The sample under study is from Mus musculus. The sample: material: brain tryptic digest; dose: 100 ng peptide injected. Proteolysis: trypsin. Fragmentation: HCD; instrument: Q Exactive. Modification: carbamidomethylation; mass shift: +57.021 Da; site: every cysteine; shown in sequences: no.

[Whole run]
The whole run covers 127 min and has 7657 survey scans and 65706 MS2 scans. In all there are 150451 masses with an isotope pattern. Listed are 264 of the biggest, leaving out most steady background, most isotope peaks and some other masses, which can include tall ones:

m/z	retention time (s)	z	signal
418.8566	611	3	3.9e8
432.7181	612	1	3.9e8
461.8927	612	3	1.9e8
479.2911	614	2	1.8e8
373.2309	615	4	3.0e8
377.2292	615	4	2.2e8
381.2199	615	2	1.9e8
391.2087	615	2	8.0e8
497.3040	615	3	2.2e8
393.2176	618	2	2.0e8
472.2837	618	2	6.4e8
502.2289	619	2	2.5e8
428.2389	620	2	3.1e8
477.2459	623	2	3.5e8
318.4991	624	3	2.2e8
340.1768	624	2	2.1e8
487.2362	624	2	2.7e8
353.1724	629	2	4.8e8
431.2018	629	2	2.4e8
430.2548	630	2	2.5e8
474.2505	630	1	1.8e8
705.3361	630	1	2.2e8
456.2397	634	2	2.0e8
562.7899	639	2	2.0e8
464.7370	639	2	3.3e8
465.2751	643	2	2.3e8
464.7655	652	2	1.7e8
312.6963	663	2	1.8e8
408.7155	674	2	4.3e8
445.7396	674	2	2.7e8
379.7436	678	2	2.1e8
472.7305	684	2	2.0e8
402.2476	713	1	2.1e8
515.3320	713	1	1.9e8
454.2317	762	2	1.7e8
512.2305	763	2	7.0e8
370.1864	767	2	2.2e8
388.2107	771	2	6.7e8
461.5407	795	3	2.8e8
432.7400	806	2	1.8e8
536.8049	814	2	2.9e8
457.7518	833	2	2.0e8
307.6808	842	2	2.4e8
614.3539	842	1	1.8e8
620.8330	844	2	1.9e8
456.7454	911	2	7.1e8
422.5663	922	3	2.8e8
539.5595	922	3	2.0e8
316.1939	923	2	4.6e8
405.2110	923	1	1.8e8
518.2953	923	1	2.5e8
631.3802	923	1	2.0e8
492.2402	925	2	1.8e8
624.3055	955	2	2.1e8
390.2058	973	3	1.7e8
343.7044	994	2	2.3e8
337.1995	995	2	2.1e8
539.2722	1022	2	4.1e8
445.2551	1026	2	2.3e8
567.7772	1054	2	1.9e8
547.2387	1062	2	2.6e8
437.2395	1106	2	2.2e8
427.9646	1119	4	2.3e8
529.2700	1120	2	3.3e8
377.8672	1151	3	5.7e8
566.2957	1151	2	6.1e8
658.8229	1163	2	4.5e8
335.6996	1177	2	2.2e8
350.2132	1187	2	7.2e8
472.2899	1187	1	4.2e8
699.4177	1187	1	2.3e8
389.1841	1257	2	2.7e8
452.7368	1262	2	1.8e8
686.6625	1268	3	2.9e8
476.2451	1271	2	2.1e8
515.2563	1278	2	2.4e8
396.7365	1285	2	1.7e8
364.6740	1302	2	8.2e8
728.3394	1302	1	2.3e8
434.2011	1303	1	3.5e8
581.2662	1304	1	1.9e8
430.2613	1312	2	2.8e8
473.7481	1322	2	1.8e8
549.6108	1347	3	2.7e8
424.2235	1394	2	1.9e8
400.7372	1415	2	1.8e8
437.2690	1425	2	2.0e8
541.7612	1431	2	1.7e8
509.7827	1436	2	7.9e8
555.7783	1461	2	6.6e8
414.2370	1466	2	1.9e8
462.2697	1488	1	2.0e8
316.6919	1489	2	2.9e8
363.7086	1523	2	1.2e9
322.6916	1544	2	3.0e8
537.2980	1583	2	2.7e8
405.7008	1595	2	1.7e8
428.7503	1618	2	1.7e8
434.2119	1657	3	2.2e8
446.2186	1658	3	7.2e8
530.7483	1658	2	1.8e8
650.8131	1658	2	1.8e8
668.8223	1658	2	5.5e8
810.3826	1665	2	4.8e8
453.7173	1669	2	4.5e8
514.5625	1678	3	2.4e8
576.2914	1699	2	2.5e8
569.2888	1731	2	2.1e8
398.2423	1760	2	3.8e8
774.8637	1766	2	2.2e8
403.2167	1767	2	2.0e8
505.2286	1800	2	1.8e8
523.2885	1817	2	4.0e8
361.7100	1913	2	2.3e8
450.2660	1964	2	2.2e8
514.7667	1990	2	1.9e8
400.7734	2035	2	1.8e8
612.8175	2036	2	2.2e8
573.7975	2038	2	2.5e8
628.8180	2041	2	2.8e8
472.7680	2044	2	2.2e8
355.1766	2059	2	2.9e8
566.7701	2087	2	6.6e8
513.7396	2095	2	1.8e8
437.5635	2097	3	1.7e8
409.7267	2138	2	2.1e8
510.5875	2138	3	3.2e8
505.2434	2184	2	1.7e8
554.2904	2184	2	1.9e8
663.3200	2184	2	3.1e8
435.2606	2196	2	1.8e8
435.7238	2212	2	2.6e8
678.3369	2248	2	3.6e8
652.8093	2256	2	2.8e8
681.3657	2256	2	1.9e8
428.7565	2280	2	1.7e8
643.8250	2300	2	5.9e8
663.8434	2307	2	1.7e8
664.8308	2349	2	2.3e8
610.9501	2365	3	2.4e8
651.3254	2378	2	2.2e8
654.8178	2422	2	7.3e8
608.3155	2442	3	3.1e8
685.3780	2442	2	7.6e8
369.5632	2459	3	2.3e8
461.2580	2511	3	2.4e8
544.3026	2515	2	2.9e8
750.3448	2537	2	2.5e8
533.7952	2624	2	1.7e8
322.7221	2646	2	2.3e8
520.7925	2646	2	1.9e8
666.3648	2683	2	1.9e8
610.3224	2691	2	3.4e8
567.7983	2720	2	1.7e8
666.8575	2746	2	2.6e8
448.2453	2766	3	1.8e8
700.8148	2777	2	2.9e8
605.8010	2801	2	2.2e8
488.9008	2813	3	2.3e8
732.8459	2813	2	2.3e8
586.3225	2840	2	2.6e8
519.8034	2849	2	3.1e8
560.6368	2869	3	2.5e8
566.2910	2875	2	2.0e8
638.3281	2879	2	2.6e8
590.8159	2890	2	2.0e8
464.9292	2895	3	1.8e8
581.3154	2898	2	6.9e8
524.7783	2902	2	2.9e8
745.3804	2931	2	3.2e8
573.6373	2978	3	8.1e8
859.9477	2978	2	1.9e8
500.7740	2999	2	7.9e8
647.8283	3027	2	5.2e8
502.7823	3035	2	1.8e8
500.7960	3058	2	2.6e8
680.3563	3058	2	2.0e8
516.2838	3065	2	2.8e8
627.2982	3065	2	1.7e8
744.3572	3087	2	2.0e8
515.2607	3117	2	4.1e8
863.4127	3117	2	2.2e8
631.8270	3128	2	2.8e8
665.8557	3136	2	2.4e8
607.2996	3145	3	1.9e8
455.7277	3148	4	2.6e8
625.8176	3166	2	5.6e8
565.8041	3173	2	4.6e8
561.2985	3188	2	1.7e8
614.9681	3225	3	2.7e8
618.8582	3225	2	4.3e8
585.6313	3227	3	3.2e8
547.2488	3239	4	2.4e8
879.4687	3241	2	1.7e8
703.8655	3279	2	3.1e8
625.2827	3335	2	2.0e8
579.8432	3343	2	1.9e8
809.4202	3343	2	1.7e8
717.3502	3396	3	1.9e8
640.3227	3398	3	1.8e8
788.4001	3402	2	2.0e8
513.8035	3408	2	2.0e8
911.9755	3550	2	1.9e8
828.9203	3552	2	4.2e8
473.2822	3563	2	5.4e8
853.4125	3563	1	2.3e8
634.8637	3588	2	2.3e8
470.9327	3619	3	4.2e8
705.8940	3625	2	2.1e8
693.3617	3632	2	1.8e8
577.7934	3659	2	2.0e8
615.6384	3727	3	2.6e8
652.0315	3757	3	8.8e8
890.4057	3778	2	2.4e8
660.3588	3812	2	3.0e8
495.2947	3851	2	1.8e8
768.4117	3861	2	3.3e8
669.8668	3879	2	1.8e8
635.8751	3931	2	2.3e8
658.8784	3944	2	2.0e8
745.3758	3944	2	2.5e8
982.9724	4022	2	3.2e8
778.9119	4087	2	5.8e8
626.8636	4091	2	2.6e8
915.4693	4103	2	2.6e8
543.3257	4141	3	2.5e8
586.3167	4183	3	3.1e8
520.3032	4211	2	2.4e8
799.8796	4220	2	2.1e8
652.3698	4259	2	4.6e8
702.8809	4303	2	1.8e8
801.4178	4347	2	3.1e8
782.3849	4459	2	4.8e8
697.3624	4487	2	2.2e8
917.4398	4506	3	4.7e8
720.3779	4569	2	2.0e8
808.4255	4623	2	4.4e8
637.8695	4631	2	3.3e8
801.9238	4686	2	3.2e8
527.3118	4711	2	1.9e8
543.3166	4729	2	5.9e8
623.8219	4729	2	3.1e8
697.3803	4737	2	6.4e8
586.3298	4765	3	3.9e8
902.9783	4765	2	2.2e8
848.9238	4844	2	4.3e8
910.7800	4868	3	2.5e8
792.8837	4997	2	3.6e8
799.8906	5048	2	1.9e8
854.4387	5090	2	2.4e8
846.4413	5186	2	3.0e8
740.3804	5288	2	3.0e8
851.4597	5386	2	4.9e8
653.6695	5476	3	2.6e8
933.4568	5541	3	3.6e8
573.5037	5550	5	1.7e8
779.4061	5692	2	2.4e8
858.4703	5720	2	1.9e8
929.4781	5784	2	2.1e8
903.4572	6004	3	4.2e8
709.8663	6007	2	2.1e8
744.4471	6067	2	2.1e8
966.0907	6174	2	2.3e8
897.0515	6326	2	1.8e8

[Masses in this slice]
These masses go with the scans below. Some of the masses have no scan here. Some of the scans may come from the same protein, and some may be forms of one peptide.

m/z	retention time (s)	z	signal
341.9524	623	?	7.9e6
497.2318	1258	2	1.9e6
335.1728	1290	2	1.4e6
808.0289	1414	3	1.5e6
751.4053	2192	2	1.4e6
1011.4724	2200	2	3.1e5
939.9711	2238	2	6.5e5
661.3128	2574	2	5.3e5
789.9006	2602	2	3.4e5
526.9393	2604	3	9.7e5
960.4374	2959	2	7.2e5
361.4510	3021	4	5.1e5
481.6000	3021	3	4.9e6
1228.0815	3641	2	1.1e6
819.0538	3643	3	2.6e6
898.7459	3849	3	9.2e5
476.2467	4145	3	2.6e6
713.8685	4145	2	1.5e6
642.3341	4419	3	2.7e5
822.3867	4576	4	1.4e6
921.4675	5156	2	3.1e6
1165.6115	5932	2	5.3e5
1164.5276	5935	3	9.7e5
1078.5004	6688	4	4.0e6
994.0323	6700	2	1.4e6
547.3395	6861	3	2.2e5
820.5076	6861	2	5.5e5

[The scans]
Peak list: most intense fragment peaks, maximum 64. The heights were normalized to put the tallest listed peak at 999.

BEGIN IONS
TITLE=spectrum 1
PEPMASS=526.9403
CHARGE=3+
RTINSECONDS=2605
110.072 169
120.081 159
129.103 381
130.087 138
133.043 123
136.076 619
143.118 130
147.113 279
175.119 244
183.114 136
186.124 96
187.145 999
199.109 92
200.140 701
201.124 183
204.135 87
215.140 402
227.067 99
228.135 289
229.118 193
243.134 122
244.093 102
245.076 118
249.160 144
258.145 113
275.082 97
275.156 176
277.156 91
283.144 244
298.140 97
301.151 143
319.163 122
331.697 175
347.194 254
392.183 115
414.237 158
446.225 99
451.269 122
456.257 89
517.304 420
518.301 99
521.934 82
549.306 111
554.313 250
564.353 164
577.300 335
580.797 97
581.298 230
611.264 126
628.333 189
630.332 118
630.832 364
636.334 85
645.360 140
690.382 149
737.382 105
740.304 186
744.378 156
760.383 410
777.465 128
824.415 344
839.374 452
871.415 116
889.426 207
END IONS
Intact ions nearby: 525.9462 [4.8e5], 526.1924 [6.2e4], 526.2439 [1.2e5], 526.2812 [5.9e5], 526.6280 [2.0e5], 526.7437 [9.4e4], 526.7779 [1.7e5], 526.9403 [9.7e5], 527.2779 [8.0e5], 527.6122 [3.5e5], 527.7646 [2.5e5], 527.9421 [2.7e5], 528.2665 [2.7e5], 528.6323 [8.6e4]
Sequence: GKDLYLEDQGLAEK
Confidence in the match: very strong, 99%
Lower-ranked matches: none found
From: Microtubule-associated protein 1A (Map1a, Q9QYR6)
Interpreted peaks:
129.103: y1-18
130.087: y1-17
136.076: Imm-Y
147.113: y1
186.124: b2
199.109: b4-17(2+)
258.145: y2-18
283.144: b3-18
301.151: b3
347.194: y3
392.183: internal-DLY
414.237: b4
517.304: y5
549.306: a5
577.300: b5
628.333: y6-17
630.832: y11-18(2+)
645.360: y6
690.382: b6
760.383: y7
871.415: y8-18
889.426: y8
Probably mixed in: NLSTFAVDGK, 2+, precursor 526.28. Ions: y2 204.135, b2 228.135, y3 319.163, y6 636.334, y7 737.382, y8 824.415

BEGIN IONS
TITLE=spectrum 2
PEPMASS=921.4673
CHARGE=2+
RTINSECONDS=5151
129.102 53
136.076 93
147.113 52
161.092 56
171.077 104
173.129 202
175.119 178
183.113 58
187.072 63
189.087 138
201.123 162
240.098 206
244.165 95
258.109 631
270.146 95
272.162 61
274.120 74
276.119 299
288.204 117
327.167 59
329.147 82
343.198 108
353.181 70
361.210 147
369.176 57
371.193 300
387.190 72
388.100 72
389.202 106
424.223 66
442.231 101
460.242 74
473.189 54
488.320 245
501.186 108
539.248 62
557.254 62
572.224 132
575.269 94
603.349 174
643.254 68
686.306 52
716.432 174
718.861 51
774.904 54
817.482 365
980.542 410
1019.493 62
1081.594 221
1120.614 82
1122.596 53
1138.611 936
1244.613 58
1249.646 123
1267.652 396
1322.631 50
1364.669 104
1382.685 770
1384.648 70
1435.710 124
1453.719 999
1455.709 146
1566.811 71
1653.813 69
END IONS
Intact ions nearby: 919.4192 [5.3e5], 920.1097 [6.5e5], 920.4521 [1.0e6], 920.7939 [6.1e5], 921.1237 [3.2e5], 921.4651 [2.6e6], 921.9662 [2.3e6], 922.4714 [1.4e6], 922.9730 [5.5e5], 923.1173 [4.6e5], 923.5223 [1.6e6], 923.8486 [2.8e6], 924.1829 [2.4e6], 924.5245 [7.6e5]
Sequence: TSSIADEGTYTLDSILR
Confidence in the match: very strong, 99%
Lower-ranked matches: none found
From: Unconventional myosin-Va (Myo5a, Q99104)
Interpreted peaks:
136.076: Imm-Y
161.092: a2
171.077: b2-18
173.129: internal-SI-28
175.119: y1
183.113: internal-SI-18
187.072: internal-AD
189.087: b2
201.123: internal-SI
258.109: b3-18
272.162: internal-SIA
276.119: b3
288.204: y2
361.210: a4
371.193: b4-18
387.190: internal-SIAD
389.202: b4
442.231: b5-18
460.242: b5
488.320: y4
557.254: b6-18
575.269: b6
603.349: y5
686.306: b7-18
716.432: y6
774.904: y14-18(2+)
817.482: y7
980.542: y8
1081.594: y9
1120.614: y10-18
1138.611: y10
1249.646: y11-18
1267.652: y11
1364.669: y12-18
1382.685: y12
1435.710: y13-18
1453.719: y13
1566.811: y14

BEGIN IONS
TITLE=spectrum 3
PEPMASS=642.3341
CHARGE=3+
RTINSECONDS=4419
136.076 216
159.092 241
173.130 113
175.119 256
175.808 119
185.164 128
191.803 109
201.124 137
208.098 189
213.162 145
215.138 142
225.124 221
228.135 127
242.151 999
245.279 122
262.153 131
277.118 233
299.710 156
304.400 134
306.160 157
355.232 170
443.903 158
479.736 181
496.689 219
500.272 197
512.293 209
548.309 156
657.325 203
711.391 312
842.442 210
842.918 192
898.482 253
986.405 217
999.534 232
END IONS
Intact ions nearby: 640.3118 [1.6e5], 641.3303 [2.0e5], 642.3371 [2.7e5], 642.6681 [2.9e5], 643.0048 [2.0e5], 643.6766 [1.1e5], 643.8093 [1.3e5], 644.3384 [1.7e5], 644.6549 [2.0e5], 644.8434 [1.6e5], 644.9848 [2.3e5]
Sequence: LQLQELSDTWQAHLSR
Confidence in the match: strong, 90%
Lower-ranked matches: none found
From: Ecotropic viral integration site 5 like (Evi5l, H3BKQ3)
Interpreted peaks:
159.092: Imm-W
173.130: internal-LS-28
175.119: y1
201.124: internal-LS
225.124: b2-17
242.151: b2
262.153: y2
355.232: b3
512.293: y4
657.325: y11(2+)
711.391: y6
842.442: y14(2+)

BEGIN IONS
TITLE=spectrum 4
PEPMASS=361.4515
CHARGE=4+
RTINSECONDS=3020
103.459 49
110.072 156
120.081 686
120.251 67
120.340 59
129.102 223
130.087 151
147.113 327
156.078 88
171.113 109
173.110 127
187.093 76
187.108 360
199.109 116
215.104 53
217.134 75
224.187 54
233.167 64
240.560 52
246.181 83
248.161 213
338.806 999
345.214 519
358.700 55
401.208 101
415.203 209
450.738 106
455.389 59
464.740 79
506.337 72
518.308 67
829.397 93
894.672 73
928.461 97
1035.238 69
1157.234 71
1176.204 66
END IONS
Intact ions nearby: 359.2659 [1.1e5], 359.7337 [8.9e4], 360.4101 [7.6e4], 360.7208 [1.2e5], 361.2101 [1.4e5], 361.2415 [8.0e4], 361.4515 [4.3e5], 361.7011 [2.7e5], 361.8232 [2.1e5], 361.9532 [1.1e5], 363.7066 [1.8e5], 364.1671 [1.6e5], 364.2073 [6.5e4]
Sequence: KDHPFGFVAVPTK
Confidence in the match: strong, 90%
Lower-ranked matches: none found
From: SUMO-conjugating enzyme UBC9 (Ube2i, P63280)
Interpreted peaks:
110.072: Imm-H
120.081: Imm-F
129.102: y1-18
130.087: y1-17
147.113: y1
171.113: internal-VA
173.110: y3(2+)
199.109: internal-PT
248.161: y2
345.214: y3
415.203: b7(2+)
464.740: b8(2+)
829.397: b7
928.461: b8

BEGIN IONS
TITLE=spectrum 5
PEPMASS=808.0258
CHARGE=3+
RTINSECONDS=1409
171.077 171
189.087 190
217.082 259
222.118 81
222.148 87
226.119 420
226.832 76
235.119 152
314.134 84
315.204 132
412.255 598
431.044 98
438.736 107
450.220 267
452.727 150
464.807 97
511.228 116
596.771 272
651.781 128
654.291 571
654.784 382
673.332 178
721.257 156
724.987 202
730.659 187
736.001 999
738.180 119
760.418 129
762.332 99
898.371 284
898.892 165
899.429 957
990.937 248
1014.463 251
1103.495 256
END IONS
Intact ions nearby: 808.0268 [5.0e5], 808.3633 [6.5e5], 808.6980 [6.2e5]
Sequence: TDPQGKPHCVCQDPETCPPAK
Confidence in the match: very strong, 99%
Lower-ranked matches: none found
From: SPARC-like protein 1 (Sparcl1, P70663)
Interpreted peaks:
189.087: a2
217.082: b2
226.119: internal-PQ
235.119: internal-PH
314.134: b3
315.204: y3
412.255: y4
450.220: y8(2+)
511.228: b9(2+)
651.781: y11(2+)
673.332: y6
736.001: y19(3+)
762.332: b13(2+)
898.371: y15(2+)
899.429: y8
990.937: y17(2+)
1014.463: y9
1103.495: y19(2+)

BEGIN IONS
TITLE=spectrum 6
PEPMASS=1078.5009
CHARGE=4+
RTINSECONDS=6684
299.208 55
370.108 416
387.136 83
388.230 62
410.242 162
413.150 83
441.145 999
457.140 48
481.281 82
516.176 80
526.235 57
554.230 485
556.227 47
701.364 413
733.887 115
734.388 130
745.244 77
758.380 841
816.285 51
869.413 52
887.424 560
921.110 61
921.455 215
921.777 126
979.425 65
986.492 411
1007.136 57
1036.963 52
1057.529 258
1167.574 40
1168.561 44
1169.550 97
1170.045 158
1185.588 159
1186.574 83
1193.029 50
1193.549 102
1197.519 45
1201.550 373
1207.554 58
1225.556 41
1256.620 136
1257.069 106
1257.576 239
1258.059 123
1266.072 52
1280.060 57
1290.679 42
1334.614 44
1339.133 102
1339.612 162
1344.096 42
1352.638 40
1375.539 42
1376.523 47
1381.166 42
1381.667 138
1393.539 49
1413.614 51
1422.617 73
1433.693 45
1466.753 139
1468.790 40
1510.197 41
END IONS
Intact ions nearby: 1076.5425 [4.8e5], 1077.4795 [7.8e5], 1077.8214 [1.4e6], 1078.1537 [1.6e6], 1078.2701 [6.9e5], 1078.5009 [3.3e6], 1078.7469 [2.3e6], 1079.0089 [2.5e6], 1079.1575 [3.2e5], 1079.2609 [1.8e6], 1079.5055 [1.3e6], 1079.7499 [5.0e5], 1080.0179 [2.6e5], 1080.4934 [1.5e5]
Sequence: EM[Oxidation]QENDASMQNVVFDYLHATAFQGTPLAQAVEGPSENVR at M+1
Confidence in the match: moderate, 80%
Lower-ranked matches: EM[Oxidation]QENDASMQNVVFDYLHATAFQ[Deamidated]GTPLAQAVEGPSENVR, very weak, 5%; something unlisted, very weak, 15%
From: Cytochrome b-c1 complex subunit 1, mitochondrial (Uqcrc1, Q9CZ13)
Interpreted peaks for the leading candidate:
387.136: b3-18
388.230: y3
410.242: internal-PLAQ
481.281: internal-PLAQA
516.176: b4-18
701.364: y6
733.887: y14(2+)
734.388: y14(2+) 13C
745.244: b6-18
758.380: y7
816.285: b7-18
869.413: y8-18
887.424: y8
986.492: y9
1057.529: y10
1167.574: y11-18
1168.561: y11-17
1185.588: y11
1256.620: y12
1375.539: b12-18
1376.523: b12-17
1393.539: b12
1413.614: b25-18(2+)
1422.617: b25(2+)
1466.753: y14

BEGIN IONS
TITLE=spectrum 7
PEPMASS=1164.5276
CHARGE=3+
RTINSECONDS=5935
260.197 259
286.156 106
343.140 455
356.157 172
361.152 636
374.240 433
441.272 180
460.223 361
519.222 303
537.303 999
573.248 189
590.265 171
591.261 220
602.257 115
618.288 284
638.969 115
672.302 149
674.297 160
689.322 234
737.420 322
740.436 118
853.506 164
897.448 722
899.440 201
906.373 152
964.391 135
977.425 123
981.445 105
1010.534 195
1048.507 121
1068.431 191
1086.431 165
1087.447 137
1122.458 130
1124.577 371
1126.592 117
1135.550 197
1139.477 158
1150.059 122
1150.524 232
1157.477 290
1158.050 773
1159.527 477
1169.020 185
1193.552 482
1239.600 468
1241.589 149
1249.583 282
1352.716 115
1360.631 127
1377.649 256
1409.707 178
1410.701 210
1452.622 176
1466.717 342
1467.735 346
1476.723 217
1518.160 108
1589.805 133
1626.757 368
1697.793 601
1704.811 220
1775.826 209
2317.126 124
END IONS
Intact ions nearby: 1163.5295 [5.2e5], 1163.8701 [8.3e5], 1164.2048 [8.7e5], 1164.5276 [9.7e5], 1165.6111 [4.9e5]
Sequence: SSWVMTCAYAPSGNFVACGGLDN[Deamidated]M[Oxidation]CSIYNLK at M+1
Confidence in the match: weak, 50%
Lower-ranked matches: SSWVMTCAYAPSGNFVACGGLDNM[Oxidation]CSIYNLK at M+2, very weak, 35%; something unlisted, very weak, 15%
From: Guanine nucleotide-binding protein G(I)/G(S)/G(T) subunit beta-3 (Gnb3, Q61011)
Interpreted peaks for the leading candidate:
260.197: y2
343.140: b3-18
356.157: internal-PSGN
361.152: b3
374.240: y3
460.223: b4
537.303: y4
573.248: b5-18
591.261: b5
674.297: b6-18
737.420: y6
897.448: y7
1068.431: b9-18
1086.431: b9
1139.477: b10-18
1157.477: b10

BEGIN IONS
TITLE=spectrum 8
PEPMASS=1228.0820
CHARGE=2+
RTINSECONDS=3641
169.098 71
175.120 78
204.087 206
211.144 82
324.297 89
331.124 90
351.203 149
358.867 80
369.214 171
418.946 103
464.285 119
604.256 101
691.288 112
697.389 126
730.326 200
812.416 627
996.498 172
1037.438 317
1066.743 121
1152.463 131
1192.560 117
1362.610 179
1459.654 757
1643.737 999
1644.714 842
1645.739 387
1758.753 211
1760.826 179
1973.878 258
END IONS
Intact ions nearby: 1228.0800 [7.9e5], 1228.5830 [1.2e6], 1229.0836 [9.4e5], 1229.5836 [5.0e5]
Sequence: APISLSQDPSPPLN[Deamidated]GSTTSCGPDR
Confidence in the match: very strong, 99%
Lower-ranked matches: none found
From: Microtubule-associated protein 1A (Map1a, Q9QYR6)
Interpreted peaks:
169.098: b2
175.120: y1
211.144: internal-PI
331.124: internal-SQD
351.203: b4-18
369.214: b4
464.285: b5-18
604.256: y5
691.288: y6
697.389: b7
730.326: y14(2+)
812.416: b8
996.498: b10
1037.438: y10
1152.463: y11
1192.560: y23(2+)
1362.610: y13
1459.654: y14
1643.737: y16
1758.753: y17
1973.878: y19

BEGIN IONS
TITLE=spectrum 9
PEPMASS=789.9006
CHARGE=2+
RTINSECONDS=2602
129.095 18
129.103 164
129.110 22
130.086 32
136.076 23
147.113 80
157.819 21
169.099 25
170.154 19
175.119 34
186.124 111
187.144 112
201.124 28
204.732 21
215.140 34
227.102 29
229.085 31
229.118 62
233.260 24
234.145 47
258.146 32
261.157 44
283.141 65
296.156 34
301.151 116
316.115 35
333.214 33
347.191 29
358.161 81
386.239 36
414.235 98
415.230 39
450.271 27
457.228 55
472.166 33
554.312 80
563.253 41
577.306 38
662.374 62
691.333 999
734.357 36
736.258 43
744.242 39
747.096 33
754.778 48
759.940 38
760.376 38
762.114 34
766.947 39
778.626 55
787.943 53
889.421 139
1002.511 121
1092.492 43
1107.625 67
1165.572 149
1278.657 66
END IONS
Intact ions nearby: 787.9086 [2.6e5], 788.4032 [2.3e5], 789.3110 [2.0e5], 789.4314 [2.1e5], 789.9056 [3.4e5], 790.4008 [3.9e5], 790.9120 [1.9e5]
Same neutral mass as scan 1, in a different charge state and at about the same time. The peaks in common include scan 1's b2, b3, b4, y1, y3, y7 and y8.
Sequence: GKDLYLEDQGLAEK
Confidence in the match: strong, 90%
Lower-ranked matches: none found
From: Microtubule-associated protein 1A (Map1a, Q9QYR6)
Interpreted peaks:
129.103: y1-18
130.086: y1-17
136.076: Imm-Y
147.113: y1
169.099: b2-17
186.124: b2
258.146: y2-18
283.141: b3-18
301.151: b3
347.191: y3
358.161: internal-LED
386.239: a4
414.235: b4
760.376: y7
889.421: y8
1002.511: y9
1165.572: y10
1278.657: y11

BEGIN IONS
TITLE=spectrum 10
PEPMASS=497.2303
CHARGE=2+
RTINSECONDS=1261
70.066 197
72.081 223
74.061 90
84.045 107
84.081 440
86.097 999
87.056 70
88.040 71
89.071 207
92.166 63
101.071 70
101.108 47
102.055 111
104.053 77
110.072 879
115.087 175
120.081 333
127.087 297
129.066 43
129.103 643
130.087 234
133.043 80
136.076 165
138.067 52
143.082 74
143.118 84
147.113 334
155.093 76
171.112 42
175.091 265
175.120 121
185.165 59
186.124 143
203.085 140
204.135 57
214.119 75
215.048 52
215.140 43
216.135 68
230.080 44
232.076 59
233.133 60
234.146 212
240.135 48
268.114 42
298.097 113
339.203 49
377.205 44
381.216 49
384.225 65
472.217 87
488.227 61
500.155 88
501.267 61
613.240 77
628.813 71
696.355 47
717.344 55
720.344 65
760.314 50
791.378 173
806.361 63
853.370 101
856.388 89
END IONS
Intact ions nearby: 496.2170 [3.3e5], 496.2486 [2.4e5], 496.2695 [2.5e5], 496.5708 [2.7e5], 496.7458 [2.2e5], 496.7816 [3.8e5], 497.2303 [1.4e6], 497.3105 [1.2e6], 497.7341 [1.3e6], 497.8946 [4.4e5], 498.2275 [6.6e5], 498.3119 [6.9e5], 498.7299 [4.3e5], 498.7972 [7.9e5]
Sequence: HCSDIFSK
Confidence in the match: very strong, 99%
Lower-ranked matches: none found
From: Isoform 3 of Rab GTPase-activating protein 1-like (Rabgap1l, A6H6A9-3) (or a close relative)
Interpreted peaks:
84.081: Imm-K-17
86.097: Imm-L/I
88.040: Imm-D
101.108: Imm-K
110.072: Imm-H
120.081: Imm-F
129.103: y1-18
130.087: y1-17
133.043: Imm-C(cam)
147.113: y1
216.135: y2-18
234.146: y2
298.097: b2
381.216: y3
488.227: precursor-18(2+)
500.155: b4
613.240: b5
696.355: y6
760.314: b6
856.388: y7

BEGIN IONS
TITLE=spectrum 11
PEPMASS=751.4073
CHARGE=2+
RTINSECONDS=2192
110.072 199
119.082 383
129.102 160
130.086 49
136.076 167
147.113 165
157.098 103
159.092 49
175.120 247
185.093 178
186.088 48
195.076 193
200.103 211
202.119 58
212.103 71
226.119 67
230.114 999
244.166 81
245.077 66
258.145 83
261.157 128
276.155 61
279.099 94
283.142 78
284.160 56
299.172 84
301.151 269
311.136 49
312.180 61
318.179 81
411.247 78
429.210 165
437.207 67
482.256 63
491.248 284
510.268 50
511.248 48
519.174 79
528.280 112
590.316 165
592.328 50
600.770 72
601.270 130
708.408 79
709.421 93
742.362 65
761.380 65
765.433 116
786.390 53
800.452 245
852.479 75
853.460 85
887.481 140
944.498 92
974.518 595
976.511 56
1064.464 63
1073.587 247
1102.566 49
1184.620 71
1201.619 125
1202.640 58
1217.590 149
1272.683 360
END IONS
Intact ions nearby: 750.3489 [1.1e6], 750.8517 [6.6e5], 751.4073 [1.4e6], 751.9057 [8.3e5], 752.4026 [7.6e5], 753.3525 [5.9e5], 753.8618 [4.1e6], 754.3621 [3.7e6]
Sequence: TQAQVSSPIVTENK
Confidence in the match: very strong, 99%
Lower-ranked matches: none found
From: Rho GTPase-activating protein 32 (Arhgap32, Q811P8)
Interpreted peaks:
129.102: y1-18
130.086: y1-17
147.113: y1
157.098: internal-SP-28
185.093: internal-SP
200.103: internal-QA
202.119: a2
212.103: b2-18
230.114: b2
261.157: y2
283.142: b3-18
299.172: internal-AQV
301.151: b3
429.210: b4
491.248: y4
510.268: b5-18
511.248: b5-17
528.280: b5
590.316: y5
800.452: y7
887.481: y8
974.518: y9
1073.587: y10
1184.620: y11-17
1272.683: y12

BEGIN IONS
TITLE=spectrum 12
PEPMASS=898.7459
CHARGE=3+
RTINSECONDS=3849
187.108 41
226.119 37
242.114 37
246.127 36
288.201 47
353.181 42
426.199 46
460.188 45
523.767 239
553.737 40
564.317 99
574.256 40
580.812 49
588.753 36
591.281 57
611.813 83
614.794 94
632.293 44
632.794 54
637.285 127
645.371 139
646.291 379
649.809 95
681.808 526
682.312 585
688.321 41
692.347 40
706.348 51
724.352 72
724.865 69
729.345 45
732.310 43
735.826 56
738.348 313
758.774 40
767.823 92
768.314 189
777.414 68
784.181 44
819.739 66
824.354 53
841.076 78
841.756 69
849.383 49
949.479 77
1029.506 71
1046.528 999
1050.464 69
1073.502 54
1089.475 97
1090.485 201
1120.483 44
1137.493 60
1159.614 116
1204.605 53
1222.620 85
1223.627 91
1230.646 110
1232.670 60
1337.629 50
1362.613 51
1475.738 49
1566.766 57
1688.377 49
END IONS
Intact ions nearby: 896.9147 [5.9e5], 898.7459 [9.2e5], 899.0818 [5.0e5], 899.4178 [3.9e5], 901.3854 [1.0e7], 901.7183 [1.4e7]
Sequence: no confident match

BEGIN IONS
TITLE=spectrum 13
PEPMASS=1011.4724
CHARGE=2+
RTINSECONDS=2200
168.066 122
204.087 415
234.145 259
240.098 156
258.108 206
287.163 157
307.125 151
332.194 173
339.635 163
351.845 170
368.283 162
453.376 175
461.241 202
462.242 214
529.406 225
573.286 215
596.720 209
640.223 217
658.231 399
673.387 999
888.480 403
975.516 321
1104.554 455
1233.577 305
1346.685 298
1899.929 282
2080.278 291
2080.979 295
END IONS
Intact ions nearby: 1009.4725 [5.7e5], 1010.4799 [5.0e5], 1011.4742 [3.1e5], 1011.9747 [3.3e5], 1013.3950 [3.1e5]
Sequence: EQSDDTLEESSQPTQISK
Confidence in the match: strong, 90%
Lower-ranked matches: none found
From: SPARC-like protein 1 (Sparcl1, P70663)
Interpreted peaks:
234.145: y2
240.098: b2-18
258.108: b2
658.231: b6-18
673.387: y6
888.480: y8
975.516: y9
1104.554: y10
1346.685: y12

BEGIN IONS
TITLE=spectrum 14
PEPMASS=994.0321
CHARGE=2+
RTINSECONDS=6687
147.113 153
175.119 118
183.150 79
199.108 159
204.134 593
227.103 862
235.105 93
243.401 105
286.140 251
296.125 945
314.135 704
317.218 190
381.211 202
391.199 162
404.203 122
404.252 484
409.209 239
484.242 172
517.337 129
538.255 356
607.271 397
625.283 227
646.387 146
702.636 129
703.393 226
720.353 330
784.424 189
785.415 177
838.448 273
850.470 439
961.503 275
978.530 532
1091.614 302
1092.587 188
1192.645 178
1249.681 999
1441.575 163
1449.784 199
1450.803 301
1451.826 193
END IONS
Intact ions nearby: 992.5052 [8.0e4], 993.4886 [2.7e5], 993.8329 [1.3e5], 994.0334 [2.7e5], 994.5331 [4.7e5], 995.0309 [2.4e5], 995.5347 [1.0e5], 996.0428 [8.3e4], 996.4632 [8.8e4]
Sequence: [Gln->pyro-Glu]-QLSPESLGTLQFGELSLGK
Confidence in the match: very strong, 99%
Lower-ranked matches: none found
From: Microtubule-associated protein 1A (Map1a, Q9QYR6)
Interpreted peaks:
147.113: y1
199.108: internal-PE-28
204.134: y2
227.103: internal-PE
296.125: internal-SPE-18
314.135: internal-SPE
317.218: y3
381.211: a4
391.199: b4-18
404.252: y4
409.209: b4
484.242: internal-PESLG
517.337: y5
538.255: b5
607.271: b6-18
625.283: b6
646.387: y6
703.393: y7
720.353: b7-18
838.448: y16(2+)
850.470: y8
961.503: y9-17
978.530: y9
1091.614: y10
1192.645: y11
1249.681: y12
1449.784: y14

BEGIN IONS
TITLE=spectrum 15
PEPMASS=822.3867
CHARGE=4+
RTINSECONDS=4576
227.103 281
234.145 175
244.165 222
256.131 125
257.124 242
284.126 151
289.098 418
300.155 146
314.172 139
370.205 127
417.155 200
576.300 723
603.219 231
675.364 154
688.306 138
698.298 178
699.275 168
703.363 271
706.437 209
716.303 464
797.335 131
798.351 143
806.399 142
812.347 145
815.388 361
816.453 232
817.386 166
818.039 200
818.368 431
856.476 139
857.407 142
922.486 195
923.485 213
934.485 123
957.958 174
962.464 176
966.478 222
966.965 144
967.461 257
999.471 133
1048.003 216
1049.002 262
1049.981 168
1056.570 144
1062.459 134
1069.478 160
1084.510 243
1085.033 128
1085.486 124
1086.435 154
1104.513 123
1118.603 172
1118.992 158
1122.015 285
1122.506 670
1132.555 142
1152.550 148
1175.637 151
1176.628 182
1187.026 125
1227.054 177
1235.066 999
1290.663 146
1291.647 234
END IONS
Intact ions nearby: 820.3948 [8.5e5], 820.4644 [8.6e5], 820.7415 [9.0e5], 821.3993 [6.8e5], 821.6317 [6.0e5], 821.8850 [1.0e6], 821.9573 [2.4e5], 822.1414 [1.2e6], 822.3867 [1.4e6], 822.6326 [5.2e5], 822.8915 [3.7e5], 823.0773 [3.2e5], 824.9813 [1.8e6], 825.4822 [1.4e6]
Sequence: FPTSTYDLSGPEGPGPFEASQSAESAVPASSSK at M+1
Confidence in the match: weak, 60%
Lower-ranked matches: something unlisted, weak, 40%
From: Microtubule-associated protein 1A (Map1a, Q9QYR6), if the peptide is right
Interpreted peaks:
234.145: y2
576.300: y6
675.364: y7
812.347: b7
967.461: y20(2+)
1069.478: b10

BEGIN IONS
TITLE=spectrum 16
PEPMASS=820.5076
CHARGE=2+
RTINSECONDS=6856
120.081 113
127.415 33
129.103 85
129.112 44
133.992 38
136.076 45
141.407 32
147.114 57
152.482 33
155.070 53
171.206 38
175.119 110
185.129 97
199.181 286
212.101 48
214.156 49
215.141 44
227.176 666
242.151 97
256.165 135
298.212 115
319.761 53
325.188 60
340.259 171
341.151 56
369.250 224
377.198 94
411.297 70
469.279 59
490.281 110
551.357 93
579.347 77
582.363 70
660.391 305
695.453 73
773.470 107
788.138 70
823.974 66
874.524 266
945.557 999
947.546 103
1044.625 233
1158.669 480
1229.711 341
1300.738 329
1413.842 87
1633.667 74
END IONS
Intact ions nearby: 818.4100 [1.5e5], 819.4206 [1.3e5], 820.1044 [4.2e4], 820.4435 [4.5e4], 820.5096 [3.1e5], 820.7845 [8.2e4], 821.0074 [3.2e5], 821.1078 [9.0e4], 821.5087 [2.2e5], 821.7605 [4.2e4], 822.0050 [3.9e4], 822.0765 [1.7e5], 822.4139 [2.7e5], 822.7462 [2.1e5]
Sequence: LLLAANVATLGLLMAR
Confidence in the match: very strong, 99%
Lower-ranked matches: none found
From: Neurochondrin (Ncdn, Q9Z0E0)
Interpreted peaks:
129.112: Imm-R
175.119: y1
185.129: internal-LA
199.181: a2
215.141: internal-TL
227.176: b2
256.165: internal-LAA
298.212: internal-LLA
340.259: b3
369.250: internal-LLAA
377.198: y3
411.297: b4
490.281: y4
579.347: b6-17
660.391: y6
695.453: b7
773.470: y7
874.524: y8
945.557: y9
1044.625: y10
1158.669: y11
1229.711: y12
1300.738: y13
1413.842: y14

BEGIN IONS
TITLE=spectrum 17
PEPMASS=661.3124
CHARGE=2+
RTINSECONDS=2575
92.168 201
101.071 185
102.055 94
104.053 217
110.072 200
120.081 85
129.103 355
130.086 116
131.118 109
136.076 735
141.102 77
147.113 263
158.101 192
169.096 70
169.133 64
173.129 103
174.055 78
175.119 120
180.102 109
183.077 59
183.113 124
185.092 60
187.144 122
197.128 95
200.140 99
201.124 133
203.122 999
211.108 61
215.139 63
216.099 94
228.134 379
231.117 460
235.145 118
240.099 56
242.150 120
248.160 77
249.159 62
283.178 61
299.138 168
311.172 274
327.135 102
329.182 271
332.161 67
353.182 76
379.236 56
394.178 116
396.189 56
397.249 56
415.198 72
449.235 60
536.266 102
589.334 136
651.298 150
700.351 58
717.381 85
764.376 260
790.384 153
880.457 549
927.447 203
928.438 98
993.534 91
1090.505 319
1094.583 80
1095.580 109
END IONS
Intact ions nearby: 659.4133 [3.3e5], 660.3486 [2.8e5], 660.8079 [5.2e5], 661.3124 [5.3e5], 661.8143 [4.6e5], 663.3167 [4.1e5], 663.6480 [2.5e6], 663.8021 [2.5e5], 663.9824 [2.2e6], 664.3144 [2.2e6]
Sequence: no peptide assigned

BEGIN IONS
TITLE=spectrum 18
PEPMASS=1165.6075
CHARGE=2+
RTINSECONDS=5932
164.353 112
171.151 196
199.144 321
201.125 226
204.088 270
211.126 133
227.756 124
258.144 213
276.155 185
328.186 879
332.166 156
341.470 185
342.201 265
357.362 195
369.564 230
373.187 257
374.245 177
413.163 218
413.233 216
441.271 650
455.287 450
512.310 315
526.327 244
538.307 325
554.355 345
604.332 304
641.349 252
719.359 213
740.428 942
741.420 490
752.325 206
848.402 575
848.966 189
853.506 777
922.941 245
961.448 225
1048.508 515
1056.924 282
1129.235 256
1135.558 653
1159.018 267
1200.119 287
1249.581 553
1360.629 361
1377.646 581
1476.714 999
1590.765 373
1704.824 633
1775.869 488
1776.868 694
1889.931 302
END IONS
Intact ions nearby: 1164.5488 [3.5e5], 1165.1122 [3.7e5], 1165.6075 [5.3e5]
Sequence: VVELLADIVQNSSLEDSQIEK at M+1
Confidence in the match: strong, 90%
Lower-ranked matches: none found
From: Cytochrome b-c1 complex subunit 1, mitochondrial (Uqcrc1, Q9CZ13)
Interpreted peaks:
171.151: a2
199.144: b2
201.125: internal-SL
258.144: y2-18
276.155: y2
328.186: b3
342.201: internal-VEL
441.271: b4
455.287: internal-VELL
554.355: b5
604.332: y5
719.359: y6
740.428: b7
848.402: y7
853.506: b8
1048.508: y9
1135.558: y10
1249.581: y11
1360.629: y12-17
1377.646: y12
1476.714: y13
1704.824: y15
1775.869: y16
1776.868: y16 13C

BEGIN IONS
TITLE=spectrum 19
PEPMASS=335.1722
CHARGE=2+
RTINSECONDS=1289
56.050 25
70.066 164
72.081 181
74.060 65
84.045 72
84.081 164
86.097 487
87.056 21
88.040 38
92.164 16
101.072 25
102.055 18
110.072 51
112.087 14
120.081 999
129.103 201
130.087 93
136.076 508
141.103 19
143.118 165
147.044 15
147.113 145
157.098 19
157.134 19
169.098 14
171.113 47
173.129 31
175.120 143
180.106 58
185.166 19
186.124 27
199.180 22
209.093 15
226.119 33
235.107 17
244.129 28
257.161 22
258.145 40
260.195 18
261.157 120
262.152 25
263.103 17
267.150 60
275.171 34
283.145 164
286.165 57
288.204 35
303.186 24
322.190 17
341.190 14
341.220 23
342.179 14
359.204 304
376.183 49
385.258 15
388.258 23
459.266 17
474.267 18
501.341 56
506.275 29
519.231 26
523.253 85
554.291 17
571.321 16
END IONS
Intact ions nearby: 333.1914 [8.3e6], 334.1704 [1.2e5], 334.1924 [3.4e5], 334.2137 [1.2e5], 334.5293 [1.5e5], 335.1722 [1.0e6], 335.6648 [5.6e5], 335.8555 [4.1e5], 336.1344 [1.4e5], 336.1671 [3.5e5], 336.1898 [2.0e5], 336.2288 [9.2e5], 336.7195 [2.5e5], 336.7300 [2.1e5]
Sequence: no peptide assigned

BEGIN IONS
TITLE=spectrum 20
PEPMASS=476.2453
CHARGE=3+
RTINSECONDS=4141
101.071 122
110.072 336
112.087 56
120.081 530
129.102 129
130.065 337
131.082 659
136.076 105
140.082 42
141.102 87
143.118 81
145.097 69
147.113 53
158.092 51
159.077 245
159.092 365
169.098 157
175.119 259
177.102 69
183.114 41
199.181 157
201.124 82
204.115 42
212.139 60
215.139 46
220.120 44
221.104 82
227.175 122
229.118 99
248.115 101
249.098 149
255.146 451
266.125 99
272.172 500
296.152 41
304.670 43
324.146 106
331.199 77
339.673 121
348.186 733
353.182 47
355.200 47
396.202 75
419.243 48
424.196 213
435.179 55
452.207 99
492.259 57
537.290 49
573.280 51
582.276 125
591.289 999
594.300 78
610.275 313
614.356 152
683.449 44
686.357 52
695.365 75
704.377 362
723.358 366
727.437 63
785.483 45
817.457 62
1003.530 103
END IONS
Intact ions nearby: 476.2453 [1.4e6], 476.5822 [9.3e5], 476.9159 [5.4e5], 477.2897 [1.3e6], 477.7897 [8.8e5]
Sequence: SAQHWLLDGFPR
Confidence in the match: very strong, 99%
Lower-ranked matches: none found
From: Adenylate kinase 4, mitochondrial (Ak4, Q9WUR9)
Interpreted peaks:
101.071: Imm-Q
110.072: Imm-H
112.087: Imm-R-17
120.081: Imm-F
131.082: a2
158.092: y1-17
159.077: b2
159.092: Imm-W
175.119: y1
199.181: internal-LL-28
201.124: internal-LD-28
227.175: internal-LL
229.118: internal-LD
255.146: y2-17
266.125: internal-QH
272.172: y2
296.152: y5(2+)
324.146: internal-HW
353.182: b6-18(2+)
396.202: a4
419.243: y3
424.196: b4
452.207: internal-QHW
573.280: y5-18
582.276: a5
591.289: y5
610.275: b5
686.357: y6-18
695.365: a6
704.377: y6
723.358: b6
817.457: y7
1003.530: y8

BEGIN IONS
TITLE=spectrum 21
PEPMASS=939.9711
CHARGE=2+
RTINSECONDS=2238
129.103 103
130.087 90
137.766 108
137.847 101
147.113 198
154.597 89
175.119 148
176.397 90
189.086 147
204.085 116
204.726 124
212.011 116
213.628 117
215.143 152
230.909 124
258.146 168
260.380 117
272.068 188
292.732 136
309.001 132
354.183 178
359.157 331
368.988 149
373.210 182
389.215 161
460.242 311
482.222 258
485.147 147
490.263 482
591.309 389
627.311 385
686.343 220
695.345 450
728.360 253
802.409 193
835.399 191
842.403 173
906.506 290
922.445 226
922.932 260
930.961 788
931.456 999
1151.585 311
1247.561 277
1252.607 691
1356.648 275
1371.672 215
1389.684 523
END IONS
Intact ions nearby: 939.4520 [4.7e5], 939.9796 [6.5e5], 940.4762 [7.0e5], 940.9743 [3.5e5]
Sequence: STSTLHTNMTTLTTNQK
Confidence in the match: very strong, 99%
Lower-ranked matches: none found
From: NADH-ubiquinone oxidoreductase chain 5 (Mtnd5, P03921)
Interpreted peaks:
129.103: y1-18
130.087: y1-17
147.113: y1
189.086: b2
258.146: y2-17
359.157: b4-18
389.215: y3
490.263: y4
591.309: y5
627.311: b6
686.343: b13-18(2+)
695.345: b13(2+)
728.360: b7
802.409: y14(2+)
842.403: b8
906.506: y8
930.961: precursor-18(2+)
931.456: precursor-17(2+)
1151.585: y10
1252.607: y11
1371.672: b13-18
1389.684: b13

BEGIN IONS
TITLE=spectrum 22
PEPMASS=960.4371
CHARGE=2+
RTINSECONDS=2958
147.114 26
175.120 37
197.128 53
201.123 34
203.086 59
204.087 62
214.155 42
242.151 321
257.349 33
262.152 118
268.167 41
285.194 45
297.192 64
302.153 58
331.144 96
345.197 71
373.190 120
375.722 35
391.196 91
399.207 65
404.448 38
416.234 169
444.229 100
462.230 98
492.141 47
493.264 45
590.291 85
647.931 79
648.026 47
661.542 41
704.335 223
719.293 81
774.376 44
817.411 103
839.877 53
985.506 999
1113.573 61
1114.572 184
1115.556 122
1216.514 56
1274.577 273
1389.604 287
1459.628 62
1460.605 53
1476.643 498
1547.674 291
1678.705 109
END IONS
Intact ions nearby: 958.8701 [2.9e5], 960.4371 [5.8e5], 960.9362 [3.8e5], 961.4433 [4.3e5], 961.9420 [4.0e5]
Sequence: AGIMASDCEPALNQAESR
Confidence in the match: very strong, 99%
Lower-ranked matches: none found
From: Neurochondrin (Ncdn, Q9Z0E0)
Interpreted peaks:
175.120: y1
203.086: internal-MA
214.155: a3
242.151: b3
262.152: y2
302.153: internal-GIM
345.197: a4
373.190: b4
391.196: y3
416.234: a5
444.229: b5
462.230: y4
492.141: internal-SDCE
493.264: y9(2+)
590.291: y5
704.335: y6
817.411: y7
839.877: y15(2+)
985.506: y9
1216.514: b12
1274.577: y11
1389.604: y12
1459.628: y13-17
1476.643: y13
1547.674: y14
1678.705: y15

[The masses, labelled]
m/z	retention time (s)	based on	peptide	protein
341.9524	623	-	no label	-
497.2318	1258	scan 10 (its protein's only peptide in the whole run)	HCSDIFSK	Rabgap1l (or a close relative) (rests on one peptide)
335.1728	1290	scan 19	no label	-
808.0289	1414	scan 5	TDPQGKPHCVCQDPETCPPAK	Sparcl1
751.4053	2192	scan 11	TQAQVSSPIVTENK	Arhgap32
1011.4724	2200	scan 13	EQSDDTLEESSQPTQISK	Sparcl1
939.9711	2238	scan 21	STSTLHTNMTTLTTNQK	Mtnd5
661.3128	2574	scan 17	no label	-
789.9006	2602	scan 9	GKDLYLEDQGLAEK	Map1a
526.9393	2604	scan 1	GKDLYLEDQGLAEK	Map1a
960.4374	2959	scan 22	AGIMASDCEPALNQAESR	Ncdn
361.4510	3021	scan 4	KDHPFGFVAVPTK	Ube2i
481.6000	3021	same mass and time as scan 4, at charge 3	KDHPFGFVAVPTK	Ube2i
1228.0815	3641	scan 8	APISLSQDPSPPLN[Deamidated]GSTTSCGPDR	Map1a
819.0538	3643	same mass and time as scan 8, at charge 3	APISLSQDPSPPLN[Deamidated]GSTTSCGPDR	Map1a
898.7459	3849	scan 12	no label	-
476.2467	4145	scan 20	SAQHWLLDGFPR	Ak4
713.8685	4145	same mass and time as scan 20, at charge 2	SAQHWLLDGFPR	Ak4
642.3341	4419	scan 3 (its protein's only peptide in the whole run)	LQLQELSDTWQAHLSR	Evi5l (rests on one peptide)
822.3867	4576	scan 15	FPTSTYDLSGPEGPGPFEASQSAESAVPASSSK at M+1 (uncertain)	Map1a, if the peptide is right
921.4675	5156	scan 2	TSSIADEGTYTLDSILR	Myo5a
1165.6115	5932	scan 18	VVELLADIVQNSSLEDSQIEK at M+1	Uqcrc1
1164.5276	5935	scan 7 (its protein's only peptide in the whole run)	SSWVMTCAYAPSGNFVACGGLDN[Deamidated]M[Oxidation]CSIYNLK at M+1 (uncertain)	Gnb3 (rests on one peptide)
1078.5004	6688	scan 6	EM[Oxidation]QENDASMQNVVFDYLHATAFQGTPLAQAVEGPSENVR at M+1 (uncertain)	Uqcrc1
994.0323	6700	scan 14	[Gln->pyro-Glu]-QLSPESLGTLQFGELSLGK	Map1a
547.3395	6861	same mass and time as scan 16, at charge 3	LLLAANVATLGLLMAR	Ncdn
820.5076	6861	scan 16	LLLAANVATLGLLMAR	Ncdn

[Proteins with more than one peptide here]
- Scans 1, 8, 9 and 14: 3 peptides of Microtubule-associated protein 1A (Map1a, Q9QYR6). These scans cover residues 1203-1221, 1417-1430 and 2039-2062 of its 2776 residues. Scan 15 may belong here too.
- Scans 5 and 13: 2 peptides of SPARC-like protein 1 (Sparcl1, P70663). These scans cover residues 238-255 and 432-452 of its 650 residues.
- Scans 6 and 18: 2 peptides of Cytochrome b-c1 complex subunit 1, mitochondrial (Uqcrc1, Q9CZ13). These scans cover residues 143-163 and 171-209 of its 480 residues.
- Scans 16 and 22: 2 peptides of Neurochondrin (Ncdn, Q9Z0E0). These scans cover residues 15-32 and 563-578 of its 729 residues.